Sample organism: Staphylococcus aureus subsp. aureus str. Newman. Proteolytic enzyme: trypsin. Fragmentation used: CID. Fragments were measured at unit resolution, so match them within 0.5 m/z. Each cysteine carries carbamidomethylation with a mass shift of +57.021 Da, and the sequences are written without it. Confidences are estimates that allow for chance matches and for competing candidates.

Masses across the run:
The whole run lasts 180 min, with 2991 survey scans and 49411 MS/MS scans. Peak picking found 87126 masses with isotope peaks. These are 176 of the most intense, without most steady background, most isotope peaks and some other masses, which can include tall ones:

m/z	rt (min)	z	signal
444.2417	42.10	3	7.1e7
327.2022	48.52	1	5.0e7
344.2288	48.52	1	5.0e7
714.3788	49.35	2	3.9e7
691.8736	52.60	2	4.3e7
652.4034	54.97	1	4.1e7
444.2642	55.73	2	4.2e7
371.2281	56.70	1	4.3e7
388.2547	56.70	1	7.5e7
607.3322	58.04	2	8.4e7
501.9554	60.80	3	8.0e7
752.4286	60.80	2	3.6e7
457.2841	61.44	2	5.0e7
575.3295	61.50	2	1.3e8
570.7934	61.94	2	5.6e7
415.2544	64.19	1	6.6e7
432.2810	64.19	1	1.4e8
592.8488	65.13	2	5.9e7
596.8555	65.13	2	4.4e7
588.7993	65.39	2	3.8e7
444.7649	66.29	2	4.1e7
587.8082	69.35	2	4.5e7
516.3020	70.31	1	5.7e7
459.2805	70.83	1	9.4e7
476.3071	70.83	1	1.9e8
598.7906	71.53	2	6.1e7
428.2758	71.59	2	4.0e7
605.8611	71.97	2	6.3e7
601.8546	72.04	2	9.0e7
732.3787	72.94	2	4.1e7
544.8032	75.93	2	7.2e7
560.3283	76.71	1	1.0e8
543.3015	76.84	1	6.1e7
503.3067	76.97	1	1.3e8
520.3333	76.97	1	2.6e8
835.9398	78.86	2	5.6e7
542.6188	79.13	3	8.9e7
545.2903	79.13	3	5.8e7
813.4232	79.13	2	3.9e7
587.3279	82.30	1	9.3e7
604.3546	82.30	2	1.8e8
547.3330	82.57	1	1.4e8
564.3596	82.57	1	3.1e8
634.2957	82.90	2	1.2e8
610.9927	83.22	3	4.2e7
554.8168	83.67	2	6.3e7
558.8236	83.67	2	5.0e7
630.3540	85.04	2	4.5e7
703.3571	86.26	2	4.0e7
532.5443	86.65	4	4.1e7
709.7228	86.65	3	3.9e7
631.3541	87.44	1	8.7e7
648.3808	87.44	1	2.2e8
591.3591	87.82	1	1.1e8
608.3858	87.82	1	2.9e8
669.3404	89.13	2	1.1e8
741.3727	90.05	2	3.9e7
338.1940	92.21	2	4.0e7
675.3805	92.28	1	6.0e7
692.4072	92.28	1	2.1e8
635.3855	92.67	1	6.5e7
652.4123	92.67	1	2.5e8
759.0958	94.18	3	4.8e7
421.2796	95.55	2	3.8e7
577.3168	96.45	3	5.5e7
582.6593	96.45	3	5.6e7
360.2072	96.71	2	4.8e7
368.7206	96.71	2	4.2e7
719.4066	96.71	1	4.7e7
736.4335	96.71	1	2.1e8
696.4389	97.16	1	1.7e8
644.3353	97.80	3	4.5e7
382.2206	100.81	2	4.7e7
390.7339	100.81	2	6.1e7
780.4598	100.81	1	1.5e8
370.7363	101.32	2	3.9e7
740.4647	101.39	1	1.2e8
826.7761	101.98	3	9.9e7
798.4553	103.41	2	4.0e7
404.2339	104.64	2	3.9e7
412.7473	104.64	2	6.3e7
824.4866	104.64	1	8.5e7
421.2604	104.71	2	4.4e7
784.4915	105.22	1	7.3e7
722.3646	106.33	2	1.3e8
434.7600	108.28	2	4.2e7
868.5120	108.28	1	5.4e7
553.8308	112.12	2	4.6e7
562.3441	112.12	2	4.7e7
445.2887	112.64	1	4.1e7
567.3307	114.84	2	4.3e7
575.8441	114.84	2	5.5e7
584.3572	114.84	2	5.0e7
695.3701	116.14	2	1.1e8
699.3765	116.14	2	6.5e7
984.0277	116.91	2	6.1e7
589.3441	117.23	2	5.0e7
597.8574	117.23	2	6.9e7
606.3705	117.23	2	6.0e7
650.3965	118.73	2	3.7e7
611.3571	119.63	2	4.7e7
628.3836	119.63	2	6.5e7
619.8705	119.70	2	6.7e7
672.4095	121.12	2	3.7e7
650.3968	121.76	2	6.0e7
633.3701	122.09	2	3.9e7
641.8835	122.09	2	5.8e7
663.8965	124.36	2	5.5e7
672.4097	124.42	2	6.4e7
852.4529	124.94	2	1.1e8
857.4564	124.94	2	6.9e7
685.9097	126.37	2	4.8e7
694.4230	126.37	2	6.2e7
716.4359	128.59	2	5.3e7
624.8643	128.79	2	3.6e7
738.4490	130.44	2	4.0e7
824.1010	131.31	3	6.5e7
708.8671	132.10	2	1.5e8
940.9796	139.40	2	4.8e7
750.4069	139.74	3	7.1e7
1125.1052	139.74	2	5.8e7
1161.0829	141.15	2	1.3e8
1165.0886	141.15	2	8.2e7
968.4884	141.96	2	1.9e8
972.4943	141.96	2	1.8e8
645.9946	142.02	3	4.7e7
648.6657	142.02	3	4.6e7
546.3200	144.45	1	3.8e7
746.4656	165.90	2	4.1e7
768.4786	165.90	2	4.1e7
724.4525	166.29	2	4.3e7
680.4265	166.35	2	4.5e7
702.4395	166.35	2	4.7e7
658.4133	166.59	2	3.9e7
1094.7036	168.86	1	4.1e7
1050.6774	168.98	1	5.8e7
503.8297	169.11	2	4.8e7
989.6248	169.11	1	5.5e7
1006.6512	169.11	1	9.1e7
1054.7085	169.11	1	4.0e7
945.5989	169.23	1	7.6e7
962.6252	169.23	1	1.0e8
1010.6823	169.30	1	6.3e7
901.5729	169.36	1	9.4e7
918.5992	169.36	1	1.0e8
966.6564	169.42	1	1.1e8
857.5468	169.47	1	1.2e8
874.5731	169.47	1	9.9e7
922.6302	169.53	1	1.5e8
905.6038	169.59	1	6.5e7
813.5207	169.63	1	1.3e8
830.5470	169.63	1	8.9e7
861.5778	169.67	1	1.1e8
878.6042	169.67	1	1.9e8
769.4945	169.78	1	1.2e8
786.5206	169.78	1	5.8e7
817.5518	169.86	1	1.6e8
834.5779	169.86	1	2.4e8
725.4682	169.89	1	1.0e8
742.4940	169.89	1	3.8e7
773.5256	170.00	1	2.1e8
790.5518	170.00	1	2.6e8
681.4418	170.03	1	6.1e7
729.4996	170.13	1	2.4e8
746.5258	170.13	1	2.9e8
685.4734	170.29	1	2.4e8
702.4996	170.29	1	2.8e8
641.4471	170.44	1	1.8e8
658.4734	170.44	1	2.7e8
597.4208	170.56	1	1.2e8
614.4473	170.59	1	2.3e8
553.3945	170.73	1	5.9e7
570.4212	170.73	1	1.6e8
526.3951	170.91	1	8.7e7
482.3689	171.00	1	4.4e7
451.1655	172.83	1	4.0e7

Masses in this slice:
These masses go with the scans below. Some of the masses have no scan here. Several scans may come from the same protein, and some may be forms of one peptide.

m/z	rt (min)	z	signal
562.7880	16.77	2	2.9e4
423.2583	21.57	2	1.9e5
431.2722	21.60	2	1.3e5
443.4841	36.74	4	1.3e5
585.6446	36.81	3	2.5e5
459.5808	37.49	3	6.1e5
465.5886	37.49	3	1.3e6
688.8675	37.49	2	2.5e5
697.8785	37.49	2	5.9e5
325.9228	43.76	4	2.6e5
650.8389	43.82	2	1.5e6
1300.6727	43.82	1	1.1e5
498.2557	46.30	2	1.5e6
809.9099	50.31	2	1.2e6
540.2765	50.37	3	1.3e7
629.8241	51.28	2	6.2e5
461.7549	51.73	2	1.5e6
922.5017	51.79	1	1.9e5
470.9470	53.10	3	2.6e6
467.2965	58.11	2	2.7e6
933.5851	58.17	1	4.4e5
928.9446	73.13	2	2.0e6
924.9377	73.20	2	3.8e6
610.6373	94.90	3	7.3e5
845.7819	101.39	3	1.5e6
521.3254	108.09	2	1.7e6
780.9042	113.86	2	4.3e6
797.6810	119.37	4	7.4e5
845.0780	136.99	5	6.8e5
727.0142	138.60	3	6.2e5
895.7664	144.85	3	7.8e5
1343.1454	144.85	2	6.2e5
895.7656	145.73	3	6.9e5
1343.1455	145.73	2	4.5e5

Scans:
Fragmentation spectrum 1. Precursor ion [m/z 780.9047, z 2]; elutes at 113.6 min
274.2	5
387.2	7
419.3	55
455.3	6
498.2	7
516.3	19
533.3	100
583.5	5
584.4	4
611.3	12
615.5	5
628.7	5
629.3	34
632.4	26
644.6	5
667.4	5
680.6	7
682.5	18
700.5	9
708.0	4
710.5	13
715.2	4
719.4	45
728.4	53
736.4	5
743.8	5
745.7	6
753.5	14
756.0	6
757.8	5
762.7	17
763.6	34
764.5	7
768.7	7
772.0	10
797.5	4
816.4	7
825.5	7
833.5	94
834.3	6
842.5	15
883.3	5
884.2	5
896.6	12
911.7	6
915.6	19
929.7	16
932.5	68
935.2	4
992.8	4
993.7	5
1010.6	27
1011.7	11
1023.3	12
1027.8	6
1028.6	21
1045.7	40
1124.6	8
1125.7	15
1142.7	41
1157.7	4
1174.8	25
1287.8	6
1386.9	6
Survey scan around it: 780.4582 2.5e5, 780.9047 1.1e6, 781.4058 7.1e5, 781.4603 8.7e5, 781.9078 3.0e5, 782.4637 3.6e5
Fragment annotation: 274.2 = b3, 387.2 = b4, 419.3 = y3, 498.2 = b5-H2O, 516.3 = b5, 533.3 = y4, 611.3 = b6-H2O, 629.3 = b6, 632.4 = y5, 644.6 = y11++, 710.5 = b7-H2O, 719.4 = y6, 728.4 = b7, 772.0 = precursor-H2O++, 816.4 = y7-NH3, 825.5 = b8-NH3, 833.5 = y7, 842.5 = b8, 929.7 = b9, 932.5 = y8, 1010.6 = b10-H2O, 1011.7 = b10-H2O 13C, 1028.6 = b10, 1045.7 = y9, 1124.6 = b11-H2O, 1125.7 = b11-NH3, 1142.7 = b11, 1157.7 = y10-NH3, 1174.8 = y10, 1287.8 = y11
Peptide: SGEIELVNSVNPFR
Confidence: 0.99
From: Threonine synthase (thrC, A0A0H3KG89)

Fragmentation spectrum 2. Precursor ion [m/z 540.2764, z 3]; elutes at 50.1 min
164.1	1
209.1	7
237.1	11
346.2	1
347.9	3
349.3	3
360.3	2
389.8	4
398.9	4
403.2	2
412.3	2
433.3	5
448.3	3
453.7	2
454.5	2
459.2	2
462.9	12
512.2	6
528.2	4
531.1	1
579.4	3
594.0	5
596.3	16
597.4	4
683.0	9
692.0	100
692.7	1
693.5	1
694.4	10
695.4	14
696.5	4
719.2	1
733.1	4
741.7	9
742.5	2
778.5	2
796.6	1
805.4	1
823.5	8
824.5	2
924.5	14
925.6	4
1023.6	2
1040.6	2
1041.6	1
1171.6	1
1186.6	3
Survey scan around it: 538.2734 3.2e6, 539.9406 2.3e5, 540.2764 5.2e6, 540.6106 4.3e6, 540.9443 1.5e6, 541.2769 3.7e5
Fragment annotation: 209.1 = a2, 237.1 = b2, 347.9 = y6++, 349.3 = y3, 389.8 = b7-H2O++, 398.9 = b7++, 403.2 = y7-H2O++, 433.3 = b4, 448.3 = y4, 462.9 = y8++, 579.4 = y5, 594.0 = y10++, 596.3 = b5, 597.4 = b5 13C, 683.0 = y12-H2O++, 692.0 = y12++, 694.4 = y6, 695.4 = b6, 696.5 = b6 13C, 741.7 = y13++, 796.6 = b7, 823.5 = y7, 824.5 = y7 13C, 924.5 = y8, 1023.6 = y9, 1040.6 = b9, 1041.6 = b9 13C, 1171.6 = b10, 1186.6 = y10
Peptide: HVPVYVTEDMVGHK(+8.01)
Confidence: 0.99
From: Small ribosomal subunit protein uS19 (rpsS, A6QJ88)

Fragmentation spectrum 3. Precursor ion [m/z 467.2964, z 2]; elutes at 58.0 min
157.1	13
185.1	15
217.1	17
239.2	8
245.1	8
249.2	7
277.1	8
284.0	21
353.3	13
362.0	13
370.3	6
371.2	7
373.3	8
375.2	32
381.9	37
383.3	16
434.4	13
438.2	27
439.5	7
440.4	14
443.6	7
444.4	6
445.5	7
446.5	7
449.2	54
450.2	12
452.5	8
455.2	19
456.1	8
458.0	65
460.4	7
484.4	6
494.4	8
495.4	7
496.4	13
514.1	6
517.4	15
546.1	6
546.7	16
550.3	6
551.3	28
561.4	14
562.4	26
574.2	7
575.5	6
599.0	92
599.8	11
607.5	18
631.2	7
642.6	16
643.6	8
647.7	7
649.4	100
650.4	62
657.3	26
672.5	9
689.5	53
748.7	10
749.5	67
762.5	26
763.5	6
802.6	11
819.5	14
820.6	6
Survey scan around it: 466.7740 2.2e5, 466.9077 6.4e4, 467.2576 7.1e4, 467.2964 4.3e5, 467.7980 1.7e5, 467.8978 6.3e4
Fragment annotation: 157.1 = a2, 185.1 = b2, 375.2 = y7++, 383.3 = b4, 438.2 = y4, 458.0 = precursor-H2O++, 496.4 = b5, 551.3 = y5, 650.4 = y6, 749.5 = y7
Peptide: AIVVIPEGK(+8.01)
Confidence: 0.98
From: Threonine synthase (thrC, A0A0H3KG89)

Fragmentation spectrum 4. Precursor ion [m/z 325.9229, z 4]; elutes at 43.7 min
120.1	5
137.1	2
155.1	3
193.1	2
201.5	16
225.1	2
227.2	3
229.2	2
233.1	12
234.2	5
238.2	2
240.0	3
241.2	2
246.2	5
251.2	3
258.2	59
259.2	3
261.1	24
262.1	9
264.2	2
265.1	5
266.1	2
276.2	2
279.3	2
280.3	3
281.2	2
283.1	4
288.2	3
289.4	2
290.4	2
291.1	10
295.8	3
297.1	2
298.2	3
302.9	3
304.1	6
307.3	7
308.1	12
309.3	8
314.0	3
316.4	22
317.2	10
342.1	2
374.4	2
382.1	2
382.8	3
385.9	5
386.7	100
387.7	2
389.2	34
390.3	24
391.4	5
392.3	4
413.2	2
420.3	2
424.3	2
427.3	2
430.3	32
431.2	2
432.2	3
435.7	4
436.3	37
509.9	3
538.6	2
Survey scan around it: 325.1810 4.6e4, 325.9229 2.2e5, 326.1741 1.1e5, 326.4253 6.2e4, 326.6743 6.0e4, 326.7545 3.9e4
Fragment annotation: 120.1 = immonium F, 258.2 = y6+++, 261.1 = y2-NH3, 283.1 = b3, 291.1 = y7+++, 386.7 = y6++, 430.3 = b4, 431.2 = b4 13C, 436.3 = y7++
Peptide: KGPFVDEHLMK
Confidence: 0.95
From: Small ribosomal subunit protein uS19 (rpsS, A6QJ88)

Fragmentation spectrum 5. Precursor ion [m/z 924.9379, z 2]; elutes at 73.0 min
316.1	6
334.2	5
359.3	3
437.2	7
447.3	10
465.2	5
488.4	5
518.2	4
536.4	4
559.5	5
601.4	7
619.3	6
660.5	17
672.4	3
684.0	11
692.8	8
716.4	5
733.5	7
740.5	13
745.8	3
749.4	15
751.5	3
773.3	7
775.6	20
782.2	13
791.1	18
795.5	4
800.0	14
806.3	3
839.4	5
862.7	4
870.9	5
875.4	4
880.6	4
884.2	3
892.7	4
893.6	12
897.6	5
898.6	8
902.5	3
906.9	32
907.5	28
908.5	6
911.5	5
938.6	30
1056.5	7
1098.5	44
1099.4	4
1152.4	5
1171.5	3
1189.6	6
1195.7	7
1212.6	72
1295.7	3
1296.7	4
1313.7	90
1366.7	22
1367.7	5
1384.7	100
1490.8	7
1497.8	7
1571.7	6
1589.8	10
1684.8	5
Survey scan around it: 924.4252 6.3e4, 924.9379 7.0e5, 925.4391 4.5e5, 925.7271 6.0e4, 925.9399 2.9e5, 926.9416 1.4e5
Fragment annotation: 334.2 = b3-H2O, 359.3 = y3, 447.3 = b4-H2O, 465.2 = b4, 488.4 = y4, 518.2 = b5-H2O, 536.4 = b5, 559.5 = y5, 619.3 = b6-H2O, 660.5 = y6, 684.0 = y12-H2O++, 692.8 = y12++, 733.5 = b7-H2O, 740.5 = y13-H2O++, 749.4 = y13++, 751.5 = b7, 775.6 = y7, 791.1 = y14-H2O++, 800.0 = y14++, 893.6 = b8-H2O, 911.5 = b8, 938.6 = y8, 1056.5 = b9-H2O, 1098.5 = y9, 1099.4 = y9 13C, 1171.5 = b10-H2O, 1189.6 = b10, 1195.7 = y10-NH3, 1212.6 = y10, 1295.7 = y11-H2O, 1296.7 = y11-NH3, 1313.7 = y11, 1366.7 = y12-H2O, 1384.7 = y12, 1490.8 = b13, 1497.8 = y13, 1571.7 = b14-H2O, 1589.8 = b14, 1684.8 = b15-H2O
Peptide: YSTIATNCYDTAEVIK
Confidence: 0.99
From: Uncharacterized protein (NWMN_1196, A0A0H3KG60)

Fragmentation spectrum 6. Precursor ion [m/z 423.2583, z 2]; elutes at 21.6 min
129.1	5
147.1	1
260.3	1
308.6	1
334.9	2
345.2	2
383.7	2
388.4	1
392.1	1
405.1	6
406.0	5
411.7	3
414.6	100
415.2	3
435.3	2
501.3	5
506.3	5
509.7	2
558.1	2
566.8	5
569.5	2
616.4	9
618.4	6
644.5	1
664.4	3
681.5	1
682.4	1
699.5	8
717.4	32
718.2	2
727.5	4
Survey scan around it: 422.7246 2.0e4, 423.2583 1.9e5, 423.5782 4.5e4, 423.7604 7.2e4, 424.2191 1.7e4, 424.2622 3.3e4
Fragment annotation: 129.1 = y1-H2O, 147.1 = y1, 345.2 = b3, 414.6 = precursor-H2O++, 501.3 = y4, 616.4 = y5, 717.4 = y6
Peptide: KTDLQLK
Confidence: 0.99
From: Uncharacterized protein (NWMN_1196, A0A0H3KG60)

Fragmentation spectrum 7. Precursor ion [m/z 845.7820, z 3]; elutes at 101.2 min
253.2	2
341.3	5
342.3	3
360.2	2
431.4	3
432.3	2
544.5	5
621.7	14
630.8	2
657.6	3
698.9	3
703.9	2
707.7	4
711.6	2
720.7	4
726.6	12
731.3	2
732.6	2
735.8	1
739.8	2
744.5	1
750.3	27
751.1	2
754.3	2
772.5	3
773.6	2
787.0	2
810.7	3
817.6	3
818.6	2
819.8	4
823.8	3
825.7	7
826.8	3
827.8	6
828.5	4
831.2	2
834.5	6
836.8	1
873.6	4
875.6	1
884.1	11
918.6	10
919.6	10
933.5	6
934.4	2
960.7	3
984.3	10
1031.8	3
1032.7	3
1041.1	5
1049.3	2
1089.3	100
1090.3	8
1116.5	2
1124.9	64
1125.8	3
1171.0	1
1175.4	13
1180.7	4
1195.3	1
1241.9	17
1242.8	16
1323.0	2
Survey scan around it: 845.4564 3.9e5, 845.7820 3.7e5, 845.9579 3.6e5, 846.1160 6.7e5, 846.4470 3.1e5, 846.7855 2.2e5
Fragment annotation: no assignments
Peptide: no confident match

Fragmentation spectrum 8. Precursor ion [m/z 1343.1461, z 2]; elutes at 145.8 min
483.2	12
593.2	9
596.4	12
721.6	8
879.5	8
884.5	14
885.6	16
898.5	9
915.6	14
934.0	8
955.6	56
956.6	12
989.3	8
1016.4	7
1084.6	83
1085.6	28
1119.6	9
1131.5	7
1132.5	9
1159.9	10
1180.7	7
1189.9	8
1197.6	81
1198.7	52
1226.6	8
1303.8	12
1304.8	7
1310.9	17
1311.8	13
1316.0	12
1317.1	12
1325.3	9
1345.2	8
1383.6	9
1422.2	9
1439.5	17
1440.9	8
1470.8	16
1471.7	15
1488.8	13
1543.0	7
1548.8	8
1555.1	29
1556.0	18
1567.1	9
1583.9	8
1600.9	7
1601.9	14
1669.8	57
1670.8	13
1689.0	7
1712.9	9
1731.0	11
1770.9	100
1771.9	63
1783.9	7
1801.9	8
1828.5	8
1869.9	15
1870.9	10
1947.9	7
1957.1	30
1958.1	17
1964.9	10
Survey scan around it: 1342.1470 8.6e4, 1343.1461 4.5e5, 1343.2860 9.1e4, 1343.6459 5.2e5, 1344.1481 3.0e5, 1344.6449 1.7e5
Fragment annotation: 483.2 = b5-H2O, 593.2 = y5, 596.4 = b6-H2O, 721.6 = y6, 884.5 = y7, 898.5 = b9-NH3, 915.6 = b9, 955.6 = y8, 956.6 = y8 13C, 1016.4 = b10, 1084.6 = y9, 1085.6 = y9 13C, 1131.5 = b11, 1180.7 = y10-NH3, 1197.6 = y10, 1198.7 = y10 13C, 1310.9 = y11, 1311.8 = y11 13C, 1470.8 = b14-H2O, 1488.8 = b14, 1555.1 = y13, 1556.0 = y13 13C, 1583.9 = b15-H2O, 1601.9 = b15, 1669.8 = y14, 1670.8 = y14 13C, 1712.9 = b16-H2O, 1731.0 = b16, 1770.9 = y15, 1771.9 = y15 13C, 1783.9 = b17-H2O, 1801.9 = b17, 1869.9 = y16, 1870.9 = y16 13C, 1947.9 = b18-NH3, 1957.1 = y17, 1958.1 = y17 13C, 1964.9 = b18
Peptide: ESNGLIDSVTDDEILEAYQLMTTK
Confidence: 0.99
From: Threonine synthase (thrC, A0A0H3KG89)

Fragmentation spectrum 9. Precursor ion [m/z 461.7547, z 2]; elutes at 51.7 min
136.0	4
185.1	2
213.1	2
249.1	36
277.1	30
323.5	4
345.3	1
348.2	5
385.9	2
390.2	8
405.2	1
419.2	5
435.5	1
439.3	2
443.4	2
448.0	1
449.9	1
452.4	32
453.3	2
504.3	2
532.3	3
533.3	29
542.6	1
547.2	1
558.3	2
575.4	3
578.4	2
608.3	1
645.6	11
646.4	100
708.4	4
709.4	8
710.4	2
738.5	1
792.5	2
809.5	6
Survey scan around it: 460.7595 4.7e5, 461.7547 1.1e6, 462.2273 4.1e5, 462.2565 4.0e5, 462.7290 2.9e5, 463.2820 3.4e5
Fragment annotation: 136.0 = immonium Y, 185.1 = y1, 249.1 = a2, 277.1 = b2, 348.2 = y2, 390.2 = b3, 419.2 = y3, 452.4 = precursor-H2O++, 504.3 = b4, 533.3 = y4, 558.3 = b5-NH3, 575.4 = b5, 646.4 = y5, 809.5 = y6
Peptide: LYINAYR(+10.01)
Confidence: 0.99
From: Uncharacterized protein (NWMN_1196, A0A0H3KG60)

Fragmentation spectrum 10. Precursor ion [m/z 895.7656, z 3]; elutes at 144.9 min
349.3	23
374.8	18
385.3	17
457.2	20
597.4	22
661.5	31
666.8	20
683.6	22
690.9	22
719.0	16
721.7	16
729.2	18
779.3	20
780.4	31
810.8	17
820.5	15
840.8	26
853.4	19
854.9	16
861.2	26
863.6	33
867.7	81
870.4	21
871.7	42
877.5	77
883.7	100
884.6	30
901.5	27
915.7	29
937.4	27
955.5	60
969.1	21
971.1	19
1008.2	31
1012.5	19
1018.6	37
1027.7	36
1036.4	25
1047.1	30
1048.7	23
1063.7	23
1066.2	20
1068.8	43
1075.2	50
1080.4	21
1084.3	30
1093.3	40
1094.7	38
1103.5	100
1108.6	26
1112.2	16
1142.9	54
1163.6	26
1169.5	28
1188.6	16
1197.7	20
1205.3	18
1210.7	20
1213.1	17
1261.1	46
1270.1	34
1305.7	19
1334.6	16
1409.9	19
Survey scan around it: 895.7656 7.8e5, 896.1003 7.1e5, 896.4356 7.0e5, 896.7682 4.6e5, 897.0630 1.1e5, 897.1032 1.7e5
The same neutral mass as scan 8, at another charge. Recurring here: that scan's y6, y8 and y10.
Fragment annotation: 349.3 = y3, 597.4 = b6-NH3, 721.7 = y6, 729.2 = b7, 901.5 = b17++, 937.4 = y8-H2O, 955.5 = y8, 1036.4 = y18++, 1047.1 = b19++, 1084.3 = y9 or y19-H2O++, 1093.3 = y19++, 1094.7 = b20-H2O++, 1103.5 = b20++, 1197.7 = y10, 1210.7 = b22-H2O++, 1261.1 = b23-H2O++, 1270.1 = b23++
Peptide: ESNGLIDSVTDDEILEAYQLMTTK
Confidence: 0.90
From: Threonine synthase (thrC, A0A0H3KG89)

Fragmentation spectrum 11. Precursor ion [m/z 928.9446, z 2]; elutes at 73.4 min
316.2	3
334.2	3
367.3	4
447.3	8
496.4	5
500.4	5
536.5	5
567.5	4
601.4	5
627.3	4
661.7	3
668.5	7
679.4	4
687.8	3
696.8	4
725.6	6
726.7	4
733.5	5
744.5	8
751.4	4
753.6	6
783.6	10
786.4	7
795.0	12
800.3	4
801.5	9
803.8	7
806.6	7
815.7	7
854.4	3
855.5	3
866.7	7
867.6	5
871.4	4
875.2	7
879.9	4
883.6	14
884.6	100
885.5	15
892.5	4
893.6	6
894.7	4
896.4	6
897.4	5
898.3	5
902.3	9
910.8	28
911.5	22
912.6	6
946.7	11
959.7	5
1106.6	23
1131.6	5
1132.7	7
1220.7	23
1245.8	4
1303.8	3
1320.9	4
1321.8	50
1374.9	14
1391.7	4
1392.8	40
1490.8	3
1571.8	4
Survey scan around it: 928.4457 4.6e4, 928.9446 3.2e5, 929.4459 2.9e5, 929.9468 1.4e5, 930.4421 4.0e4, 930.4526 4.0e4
Relative to scan 5, this peptide measures about 8.01 Da heavier. The peaks in common include that scan's b5, b7, b8 and b13. Shifted by that mass: scan 5's y3 to 367.3, y4 to 496.4, y5 to 567.5, y6 to 668.5, y7 to 783.6.
Fragment annotation: 334.2 = b3-H2O, 367.3 = y3, 447.3 = b4-H2O, 496.4 = y4, 536.5 = b5, 567.5 = y5, 668.5 = y6, 733.5 = b7-H2O, 751.4 = b7, 753.6 = y13++, 783.6 = y7, 795.0 = y14-H2O++, 883.6 = a8, 893.6 = b8-H2O, 894.7 = b8-H2O 13C, 911.5 = b8, 912.6 = b8 13C, 946.7 = y8, 1106.6 = y9, 1220.7 = y10, 1321.8 = y11, 1374.9 = y12-H2O, 1392.8 = y12, 1490.8 = b13, 1571.8 = b14-H2O
Peptide: YSTIATNCYDTAEVIK(+8.01)
Confidence: 0.99
From: Uncharacterized protein (NWMN_1196, A0A0H3KG60)

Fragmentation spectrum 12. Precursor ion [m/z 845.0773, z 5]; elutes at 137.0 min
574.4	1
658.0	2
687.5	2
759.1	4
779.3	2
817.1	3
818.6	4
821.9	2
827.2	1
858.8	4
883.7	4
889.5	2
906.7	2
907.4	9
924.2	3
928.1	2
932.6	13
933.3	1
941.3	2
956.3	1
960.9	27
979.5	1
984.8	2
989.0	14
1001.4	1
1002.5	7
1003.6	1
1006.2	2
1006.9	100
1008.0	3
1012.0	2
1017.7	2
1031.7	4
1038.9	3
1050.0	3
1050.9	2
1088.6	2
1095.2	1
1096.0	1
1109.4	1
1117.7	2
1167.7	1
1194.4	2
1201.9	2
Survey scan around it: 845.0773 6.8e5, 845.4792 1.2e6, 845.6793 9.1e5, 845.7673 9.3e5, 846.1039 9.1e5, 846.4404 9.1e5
Fragment annotation: 817.1 = y21+++, 907.4 = y24+++
Peptide: VVAILTGNGLK(+8.01)DPDTAISLLDNPIK(+8.01)PLPNDK(+8.01)DSIIDYIK(+8.01)
Confidence: 0.60
Also possible: anything else - 0.40
From: Threonine synthase (thrC, A0A0H3KG89), if the peptide is right

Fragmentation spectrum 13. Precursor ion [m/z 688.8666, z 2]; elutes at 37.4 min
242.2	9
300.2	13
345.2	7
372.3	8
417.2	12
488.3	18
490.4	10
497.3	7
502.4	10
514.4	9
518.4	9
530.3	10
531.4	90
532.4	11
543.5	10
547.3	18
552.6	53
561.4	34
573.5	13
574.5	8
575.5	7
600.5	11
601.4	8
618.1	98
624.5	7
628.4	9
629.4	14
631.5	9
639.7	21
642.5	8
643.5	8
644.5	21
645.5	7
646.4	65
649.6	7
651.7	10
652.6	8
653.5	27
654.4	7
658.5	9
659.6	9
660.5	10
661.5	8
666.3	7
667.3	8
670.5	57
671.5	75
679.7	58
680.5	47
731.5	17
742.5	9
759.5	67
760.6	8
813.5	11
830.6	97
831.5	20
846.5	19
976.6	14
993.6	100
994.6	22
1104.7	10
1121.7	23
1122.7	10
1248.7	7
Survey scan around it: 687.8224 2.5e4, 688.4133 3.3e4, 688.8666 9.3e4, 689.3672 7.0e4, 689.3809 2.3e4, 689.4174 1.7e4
Fragment annotation: 417.2 = y3, 497.3 = y8++, 514.4 = y4-NH3, 530.3 = b5-NH3, 531.4 = y4, 532.4 = y4 13C, 547.3 = b5, 561.4 = y9++, 600.5 = b6-H2O, 618.1 = y10++, 628.4 = y5-H2O, 629.4 = y5-NH3, 646.4 = y5, 653.5 = y11++, 679.7 = precursor-H2O++, 731.5 = b7, 759.5 = y6, 760.6 = y6 13C, 813.5 = y7-NH3, 830.6 = y7, 831.5 = y7 13C, 846.5 = b8, 993.6 = y8, 994.6 = y8 13C, 1121.7 = y9, 1122.7 = y9 13C
Peptide: AAIQYAIDNNRK
Confidence: 0.99
From: Isocitrate dehydrogenase [NADP] (icd, P65099)

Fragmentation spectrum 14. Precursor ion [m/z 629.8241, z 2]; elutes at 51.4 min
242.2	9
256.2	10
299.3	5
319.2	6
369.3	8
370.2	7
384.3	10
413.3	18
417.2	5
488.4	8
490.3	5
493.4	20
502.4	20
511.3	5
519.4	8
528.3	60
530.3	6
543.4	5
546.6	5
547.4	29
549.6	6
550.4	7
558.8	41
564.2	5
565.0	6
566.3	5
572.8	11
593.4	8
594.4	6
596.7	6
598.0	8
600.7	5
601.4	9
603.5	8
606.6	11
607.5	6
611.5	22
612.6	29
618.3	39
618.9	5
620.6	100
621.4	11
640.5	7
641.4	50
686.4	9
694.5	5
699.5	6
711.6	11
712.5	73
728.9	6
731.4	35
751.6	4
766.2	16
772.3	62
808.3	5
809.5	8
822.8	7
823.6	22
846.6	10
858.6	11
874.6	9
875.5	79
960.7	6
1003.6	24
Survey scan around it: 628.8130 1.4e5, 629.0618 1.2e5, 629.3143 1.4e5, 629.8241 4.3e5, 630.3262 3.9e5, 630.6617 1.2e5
Relative to scan 13, the neutral mass is about 118.08 Da lighter. Recurring here: scan 13's b5, b7 and b8. Moved by the same mass: that scan's y3 to 299.3 (y2 here), y4 to 413.3 (y3 here), y5 to 528.3 (y4 here), y6 to 641.4 (y5 here), y7 to 712.5 (y6 here).
Fragment annotation: 256.2 = b3, 299.3 = y2, 384.3 = b4, 413.3 = y3, 493.4 = y8-H2O++, 502.4 = y8++, 511.3 = y4-NH3, 519.4 = a5, 528.3 = y4, 530.3 = b5-NH3, 547.4 = b5, 558.8 = y9++, 601.4 = b6-NH3, 618.3 = b6, 620.6 = precursor-H2O++, 641.4 = y5, 694.5 = y6-H2O, 712.5 = y6, 731.4 = b7, 846.6 = b8, 875.5 = y7, 960.7 = b9, 1003.6 = y8
Peptide: AAIQYAIDNNR(+10.01)
Confidence: 0.99
From: Isocitrate dehydrogenase [NADP] (icd, P65099)

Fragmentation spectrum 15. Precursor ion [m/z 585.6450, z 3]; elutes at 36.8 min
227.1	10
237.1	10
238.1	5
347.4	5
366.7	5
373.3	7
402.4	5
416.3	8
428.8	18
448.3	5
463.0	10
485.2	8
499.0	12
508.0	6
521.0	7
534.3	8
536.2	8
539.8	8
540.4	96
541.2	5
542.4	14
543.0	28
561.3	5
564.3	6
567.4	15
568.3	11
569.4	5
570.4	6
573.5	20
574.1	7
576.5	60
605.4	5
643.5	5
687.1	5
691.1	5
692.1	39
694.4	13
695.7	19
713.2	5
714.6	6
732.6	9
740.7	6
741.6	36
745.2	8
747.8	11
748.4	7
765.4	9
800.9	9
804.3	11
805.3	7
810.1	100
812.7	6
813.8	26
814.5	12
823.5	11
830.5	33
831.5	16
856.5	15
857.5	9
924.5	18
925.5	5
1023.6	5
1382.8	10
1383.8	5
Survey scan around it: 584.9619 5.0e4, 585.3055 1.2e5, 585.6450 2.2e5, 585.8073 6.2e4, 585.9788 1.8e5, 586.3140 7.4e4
Relative to scan 2, the neutral mass is about 136.11 Da heavier. The peaks in common include that scan's y4, y6, y7, y8, y8++, y9, y12++ and y13++. Shifted by that mass: scan 2's b2 to 373.3 (b3 here).
Fragment annotation: 366.7 = b6++, 373.3 = b3, 416.3 = b7++, 448.3 = y4, 463.0 = y8++, 540.4 = y14+++, 561.3 = y5-H2O, 643.5 = y11++, 692.1 = y12++, 694.4 = y6, 714.6 = b6-H2O, 732.6 = b13++ or b6, 741.6 = y13++, 800.9 = b14++ or y14-H2O++, 810.1 = y14++, 823.5 = y7, 924.5 = y8, 925.5 = y8 13C, 1023.6 = y9, 1382.8 = y12, 1383.8 = y12 13C
Peptide: K(+8.01)HVPVYVTEDMVGHK(+8.01)
Confidence: 0.99
From: Small ribosomal subunit protein uS19 (rpsS, A6QJ88)

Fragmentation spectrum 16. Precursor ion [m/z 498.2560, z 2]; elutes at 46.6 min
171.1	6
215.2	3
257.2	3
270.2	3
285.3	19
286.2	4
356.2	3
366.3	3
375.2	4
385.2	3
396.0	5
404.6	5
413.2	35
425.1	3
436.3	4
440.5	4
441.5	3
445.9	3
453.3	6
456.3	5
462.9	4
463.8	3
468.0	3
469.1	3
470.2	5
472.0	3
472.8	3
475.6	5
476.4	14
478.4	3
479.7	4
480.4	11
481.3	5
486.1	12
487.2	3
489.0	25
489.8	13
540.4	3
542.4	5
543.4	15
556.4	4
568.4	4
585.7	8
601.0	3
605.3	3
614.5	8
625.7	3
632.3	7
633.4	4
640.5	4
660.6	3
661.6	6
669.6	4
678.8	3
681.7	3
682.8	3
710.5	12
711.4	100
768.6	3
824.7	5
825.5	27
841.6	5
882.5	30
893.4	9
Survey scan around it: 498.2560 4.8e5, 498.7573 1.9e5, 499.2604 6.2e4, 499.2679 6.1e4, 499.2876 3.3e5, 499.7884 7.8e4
Fragment annotation: 257.2 = a3, 270.2 = y2, 285.3 = b3, 413.2 = y7++, 436.3 = b5-NH3, 453.3 = b5, 456.3 = y3, 540.4 = b6, 543.4 = y4, 711.4 = y6, 825.5 = y7, 841.6 = b8, 882.5 = y8
Peptide: IGNPASWDK(+8.01)
Confidence: 0.99
From: Threonine synthase (thrC, A0A0H3KG89)

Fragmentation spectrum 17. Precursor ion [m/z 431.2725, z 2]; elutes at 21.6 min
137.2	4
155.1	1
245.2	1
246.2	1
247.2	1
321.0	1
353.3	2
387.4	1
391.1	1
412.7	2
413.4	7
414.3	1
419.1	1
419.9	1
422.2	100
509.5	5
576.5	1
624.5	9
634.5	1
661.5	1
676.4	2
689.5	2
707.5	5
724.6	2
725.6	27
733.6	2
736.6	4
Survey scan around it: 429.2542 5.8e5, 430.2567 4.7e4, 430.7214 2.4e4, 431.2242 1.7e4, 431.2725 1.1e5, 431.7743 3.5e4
Fragment annotation: 137.2 = y1-H2O, 422.2 = precursor-H2O++, 509.5 = y4, 624.5 = y5, 725.6 = y6
Peptide: K(+8.01)TDLQLK(+8.01)
Confidence: 0.98
From: Uncharacterized protein (NWMN_1196, A0A0H3KG60)

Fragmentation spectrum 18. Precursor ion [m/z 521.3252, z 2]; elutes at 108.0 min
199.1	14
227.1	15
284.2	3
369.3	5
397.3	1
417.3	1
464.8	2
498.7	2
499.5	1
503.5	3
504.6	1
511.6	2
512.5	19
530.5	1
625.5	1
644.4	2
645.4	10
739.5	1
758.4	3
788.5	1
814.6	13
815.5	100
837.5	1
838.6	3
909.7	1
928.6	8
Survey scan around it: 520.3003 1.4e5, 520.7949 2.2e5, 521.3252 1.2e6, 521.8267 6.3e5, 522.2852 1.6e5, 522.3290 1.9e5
Fragment annotation: 199.1 = a2, 227.1 = b2, 284.2 = b3, 369.3 = a4, 397.3 = b4, 417.3 = y3, 464.8 = y8++, 625.5 = b6, 645.4 = y5, 758.4 = y6, 788.5 = b7, 815.5 = y7, 928.6 = y8
Peptide: ILGIDLYVK(+8.01)
Confidence: 0.99
From: Threonine synthase (thrC, A0A0H3KG89)

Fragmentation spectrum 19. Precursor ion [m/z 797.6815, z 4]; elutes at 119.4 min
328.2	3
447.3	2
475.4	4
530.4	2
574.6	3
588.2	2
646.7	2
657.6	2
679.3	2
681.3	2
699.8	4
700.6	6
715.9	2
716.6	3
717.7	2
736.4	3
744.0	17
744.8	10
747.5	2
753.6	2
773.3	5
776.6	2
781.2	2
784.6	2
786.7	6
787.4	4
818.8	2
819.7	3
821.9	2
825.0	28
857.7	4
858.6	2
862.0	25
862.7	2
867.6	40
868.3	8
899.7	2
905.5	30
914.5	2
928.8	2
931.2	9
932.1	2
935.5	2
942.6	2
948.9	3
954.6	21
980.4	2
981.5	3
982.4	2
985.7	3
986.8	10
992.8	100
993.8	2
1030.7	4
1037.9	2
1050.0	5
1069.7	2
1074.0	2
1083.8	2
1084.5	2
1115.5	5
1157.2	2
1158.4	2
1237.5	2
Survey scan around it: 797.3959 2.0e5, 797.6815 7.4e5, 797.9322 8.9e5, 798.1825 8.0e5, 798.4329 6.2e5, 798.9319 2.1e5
Fragment annotation: 328.2 = b3, 475.4 = b4, 716.6 = b6, 744.0 = y21+++, 825.0 = y23+++, 857.7 = y8, 858.6 = y8 13C, 867.6 = y24+++, 905.5 = y25+++, 942.6 = b8-NH3, 954.6 = y26+++, 985.7 = y18++, 986.8 = y27-H2O+++, 992.8 = y27+++, 1050.0 = y20++, 1115.5 = y21++
Peptide: VIDFLQNEMGATNIR(+10.01)FPETSGIGIK(+8.01)PVSK(+8.01)
Confidence: 0.99
From: Isocitrate dehydrogenase [NADP] (icd, P65099)

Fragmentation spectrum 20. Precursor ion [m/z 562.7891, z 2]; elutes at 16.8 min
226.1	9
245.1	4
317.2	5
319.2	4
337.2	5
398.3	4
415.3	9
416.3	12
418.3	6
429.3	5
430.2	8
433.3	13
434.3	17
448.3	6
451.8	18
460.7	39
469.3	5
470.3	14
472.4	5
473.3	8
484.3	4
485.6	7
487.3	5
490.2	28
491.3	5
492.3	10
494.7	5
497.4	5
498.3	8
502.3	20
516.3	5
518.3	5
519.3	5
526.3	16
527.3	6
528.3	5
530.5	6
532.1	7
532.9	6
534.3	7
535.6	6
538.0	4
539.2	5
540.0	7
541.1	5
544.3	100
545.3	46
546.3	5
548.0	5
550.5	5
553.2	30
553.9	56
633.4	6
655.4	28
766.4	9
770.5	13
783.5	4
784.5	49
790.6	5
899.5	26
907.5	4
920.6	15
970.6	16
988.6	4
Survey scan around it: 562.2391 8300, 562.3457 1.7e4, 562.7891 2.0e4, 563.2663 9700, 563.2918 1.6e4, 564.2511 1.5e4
Fragment annotation: 226.1 = y2, 337.2 = y3-H2O, 451.8 = y7-H2O++, 460.7 = y7++, 470.3 = b4, 492.3 = y4, 534.3 = y8++, 553.9 = precursor-H2O++, 633.4 = b5, 655.4 = y5, 766.4 = y6-H2O, 770.5 = b6, 784.5 = y6, 899.5 = b7, 920.6 = y7, 970.6 = b8
Peptide: GFK(+8.01)EYHEAK(+8.01)
Confidence: 0.99
From: Threonine synthase (thrC, A0A0H3KG89)

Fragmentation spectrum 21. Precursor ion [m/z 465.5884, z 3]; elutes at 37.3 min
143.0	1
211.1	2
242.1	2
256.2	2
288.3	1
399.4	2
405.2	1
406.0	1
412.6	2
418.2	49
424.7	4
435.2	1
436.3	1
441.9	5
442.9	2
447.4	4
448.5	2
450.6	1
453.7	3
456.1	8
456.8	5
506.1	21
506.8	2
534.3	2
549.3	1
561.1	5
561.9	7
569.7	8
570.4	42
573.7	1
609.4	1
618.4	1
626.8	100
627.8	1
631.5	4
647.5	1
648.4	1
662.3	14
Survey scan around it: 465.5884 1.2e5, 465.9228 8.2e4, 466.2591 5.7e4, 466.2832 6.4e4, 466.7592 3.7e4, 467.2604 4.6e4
Against scan 13, the neutral mass is about 18.02 Da heavier. Moved by the same mass, divided by the ion's charge: that scan's y8++ to 506.1, y9++ to 570.4, y10++ to 626.8, y11++ to 662.3.
Fragment annotation: 256.2 = b3, 418.2 = y10+++ or y3-NH3, 424.7 = y7++, 506.1 = y8++, 570.4 = y9++, 626.8 = y10++, 662.3 = y11++
Peptide: AAIQYAIDNNR(+10.01)K(+8.01)
Confidence: 0.99
From: Isocitrate dehydrogenase [NADP] (icd, P65099)

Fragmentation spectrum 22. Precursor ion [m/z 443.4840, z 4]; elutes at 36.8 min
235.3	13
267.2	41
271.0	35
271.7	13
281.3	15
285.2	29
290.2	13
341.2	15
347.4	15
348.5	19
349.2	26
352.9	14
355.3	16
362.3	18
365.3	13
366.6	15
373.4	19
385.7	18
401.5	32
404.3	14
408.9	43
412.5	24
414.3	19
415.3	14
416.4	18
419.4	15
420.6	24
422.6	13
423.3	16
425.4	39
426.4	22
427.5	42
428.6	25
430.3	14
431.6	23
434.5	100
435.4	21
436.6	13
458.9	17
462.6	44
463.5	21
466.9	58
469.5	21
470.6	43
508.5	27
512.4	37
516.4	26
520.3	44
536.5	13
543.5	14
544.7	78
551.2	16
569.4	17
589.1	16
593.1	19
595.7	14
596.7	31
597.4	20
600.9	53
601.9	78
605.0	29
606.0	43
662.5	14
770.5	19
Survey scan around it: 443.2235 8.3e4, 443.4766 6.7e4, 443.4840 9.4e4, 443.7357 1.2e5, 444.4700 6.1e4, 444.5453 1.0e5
Relative to scan 15, the neutral mass is about 15.99 Da heavier. The peaks in common include scan 15's b3 and b7++. Shifted by that mass, divided by the ion's charge: scan 15's y8++ to 470.6.
Fragment annotation: 285.2 = b5++, 349.2 = y3, 373.4 = b3, 416.4 = b7++, 466.9 = b8++, 470.6 = y8++, 520.3 = y9++, 569.4 = b5, 589.1 = b10++, 601.9 = y10++, 662.5 = b11++
Peptide: K(+8.01)HVPVYVTEDM(+15.99)VGHK(+8.01)
Confidence: 0.98
From: Small ribosomal subunit protein uS19 (rpsS, A6QJ88)

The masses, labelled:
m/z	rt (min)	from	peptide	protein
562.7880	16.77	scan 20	GFK(+8.01)EYHEAK(+8.01)	thrC
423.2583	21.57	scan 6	KTDLQLK	Uncharacterized protein (A0A0H3KG60)
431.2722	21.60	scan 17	K(+8.01)TDLQLK(+8.01)	Uncharacterized protein (A0A0H3KG60)
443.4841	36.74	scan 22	K(+8.01)HVPVYVTEDM(+15.99)VGHK(+8.01)	rpsS
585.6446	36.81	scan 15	K(+8.01)HVPVYVTEDMVGHK(+8.01)	rpsS
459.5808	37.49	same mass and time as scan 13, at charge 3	AAIQYAIDNNRK	icd
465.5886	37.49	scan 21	AAIQYAIDNNR(+10.01)K(+8.01)	icd
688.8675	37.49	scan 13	AAIQYAIDNNRK	icd
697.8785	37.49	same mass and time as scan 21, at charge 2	AAIQYAIDNNR(+10.01)K(+8.01)	icd
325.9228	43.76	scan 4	KGPFVDEHLMK	rpsS
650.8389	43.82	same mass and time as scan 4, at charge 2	KGPFVDEHLMK	rpsS
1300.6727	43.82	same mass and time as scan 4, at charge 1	KGPFVDEHLMK	rpsS
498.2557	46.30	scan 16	IGNPASWDK(+8.01)	thrC
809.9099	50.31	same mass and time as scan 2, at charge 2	HVPVYVTEDMVGHK(+8.01)	rpsS
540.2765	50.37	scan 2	HVPVYVTEDMVGHK(+8.01)	rpsS
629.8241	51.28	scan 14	AAIQYAIDNNR(+10.01)	icd
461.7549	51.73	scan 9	LYINAYR(+10.01)	Uncharacterized protein (A0A0H3KG60)
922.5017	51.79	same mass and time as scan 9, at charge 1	LYINAYR(+10.01)	Uncharacterized protein (A0A0H3KG60)
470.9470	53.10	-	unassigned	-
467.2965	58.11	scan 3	AIVVIPEGK(+8.01)	thrC
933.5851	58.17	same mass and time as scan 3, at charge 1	AIVVIPEGK(+8.01)	thrC
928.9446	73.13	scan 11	YSTIATNCYDTAEVIK(+8.01)	Uncharacterized protein (A0A0H3KG60)
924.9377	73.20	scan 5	YSTIATNCYDTAEVIK	Uncharacterized protein (A0A0H3KG60)
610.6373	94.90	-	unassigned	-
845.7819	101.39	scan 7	unassigned	-
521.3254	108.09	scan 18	ILGIDLYVK(+8.01)	thrC
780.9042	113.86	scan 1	SGEIELVNSVNPFR	thrC
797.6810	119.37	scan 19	VIDFLQNEMGATNIR(+10.01)FPETSGIGIK(+8.01)PVSK(+8.01)	icd
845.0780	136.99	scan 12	VVAILTGNGLK(+8.01)DPDTAISLLDNPIK(+8.01)PLPNDK(+8.01)DSIIDYIK(+8.01) (uncertain)	thrC, if the peptide is right
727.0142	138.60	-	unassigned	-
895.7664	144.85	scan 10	ESNGLIDSVTDDEILEAYQLMTTK	thrC
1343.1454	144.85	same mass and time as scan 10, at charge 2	ESNGLIDSVTDDEILEAYQLMTTK	thrC
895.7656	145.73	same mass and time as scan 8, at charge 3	ESNGLIDSVTDDEILEAYQLMTTK	thrC
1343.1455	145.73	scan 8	ESNGLIDSVTDDEILEAYQLMTTK	thrC

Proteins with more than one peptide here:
- Scans 1, 3, 8, 10, 16, 18 and 20: 6 peptides of Threonine synthase (thrC, A0A0H3KG89). These scans cover residues 42-50, 103-111, 147-160, 199-207, 243-251 and 258-281 of its 353 residues. Scan 12 may belong here too.
- Scans 2, 4, 15 and 22: 3 peptides of Small ribosomal subunit protein uS19 (rpsS, A6QJ88). These scans cover residues 7-17 and 56-70 of its 92 residues.
- Scans 5, 6, 9, 11 and 17: 3 peptides of Uncharacterized protein (NWMN_1196, A0A0H3KG60). These scans cover residues 35-41, 46-61 and 65-71 of its 71 residues.
- Scans 13, 14, 19 and 21: 3 peptides of Isocitrate dehydrogenase [NADP] (icd, P65099). These scans cover residues 165-193 and 202-213 of its 422 residues.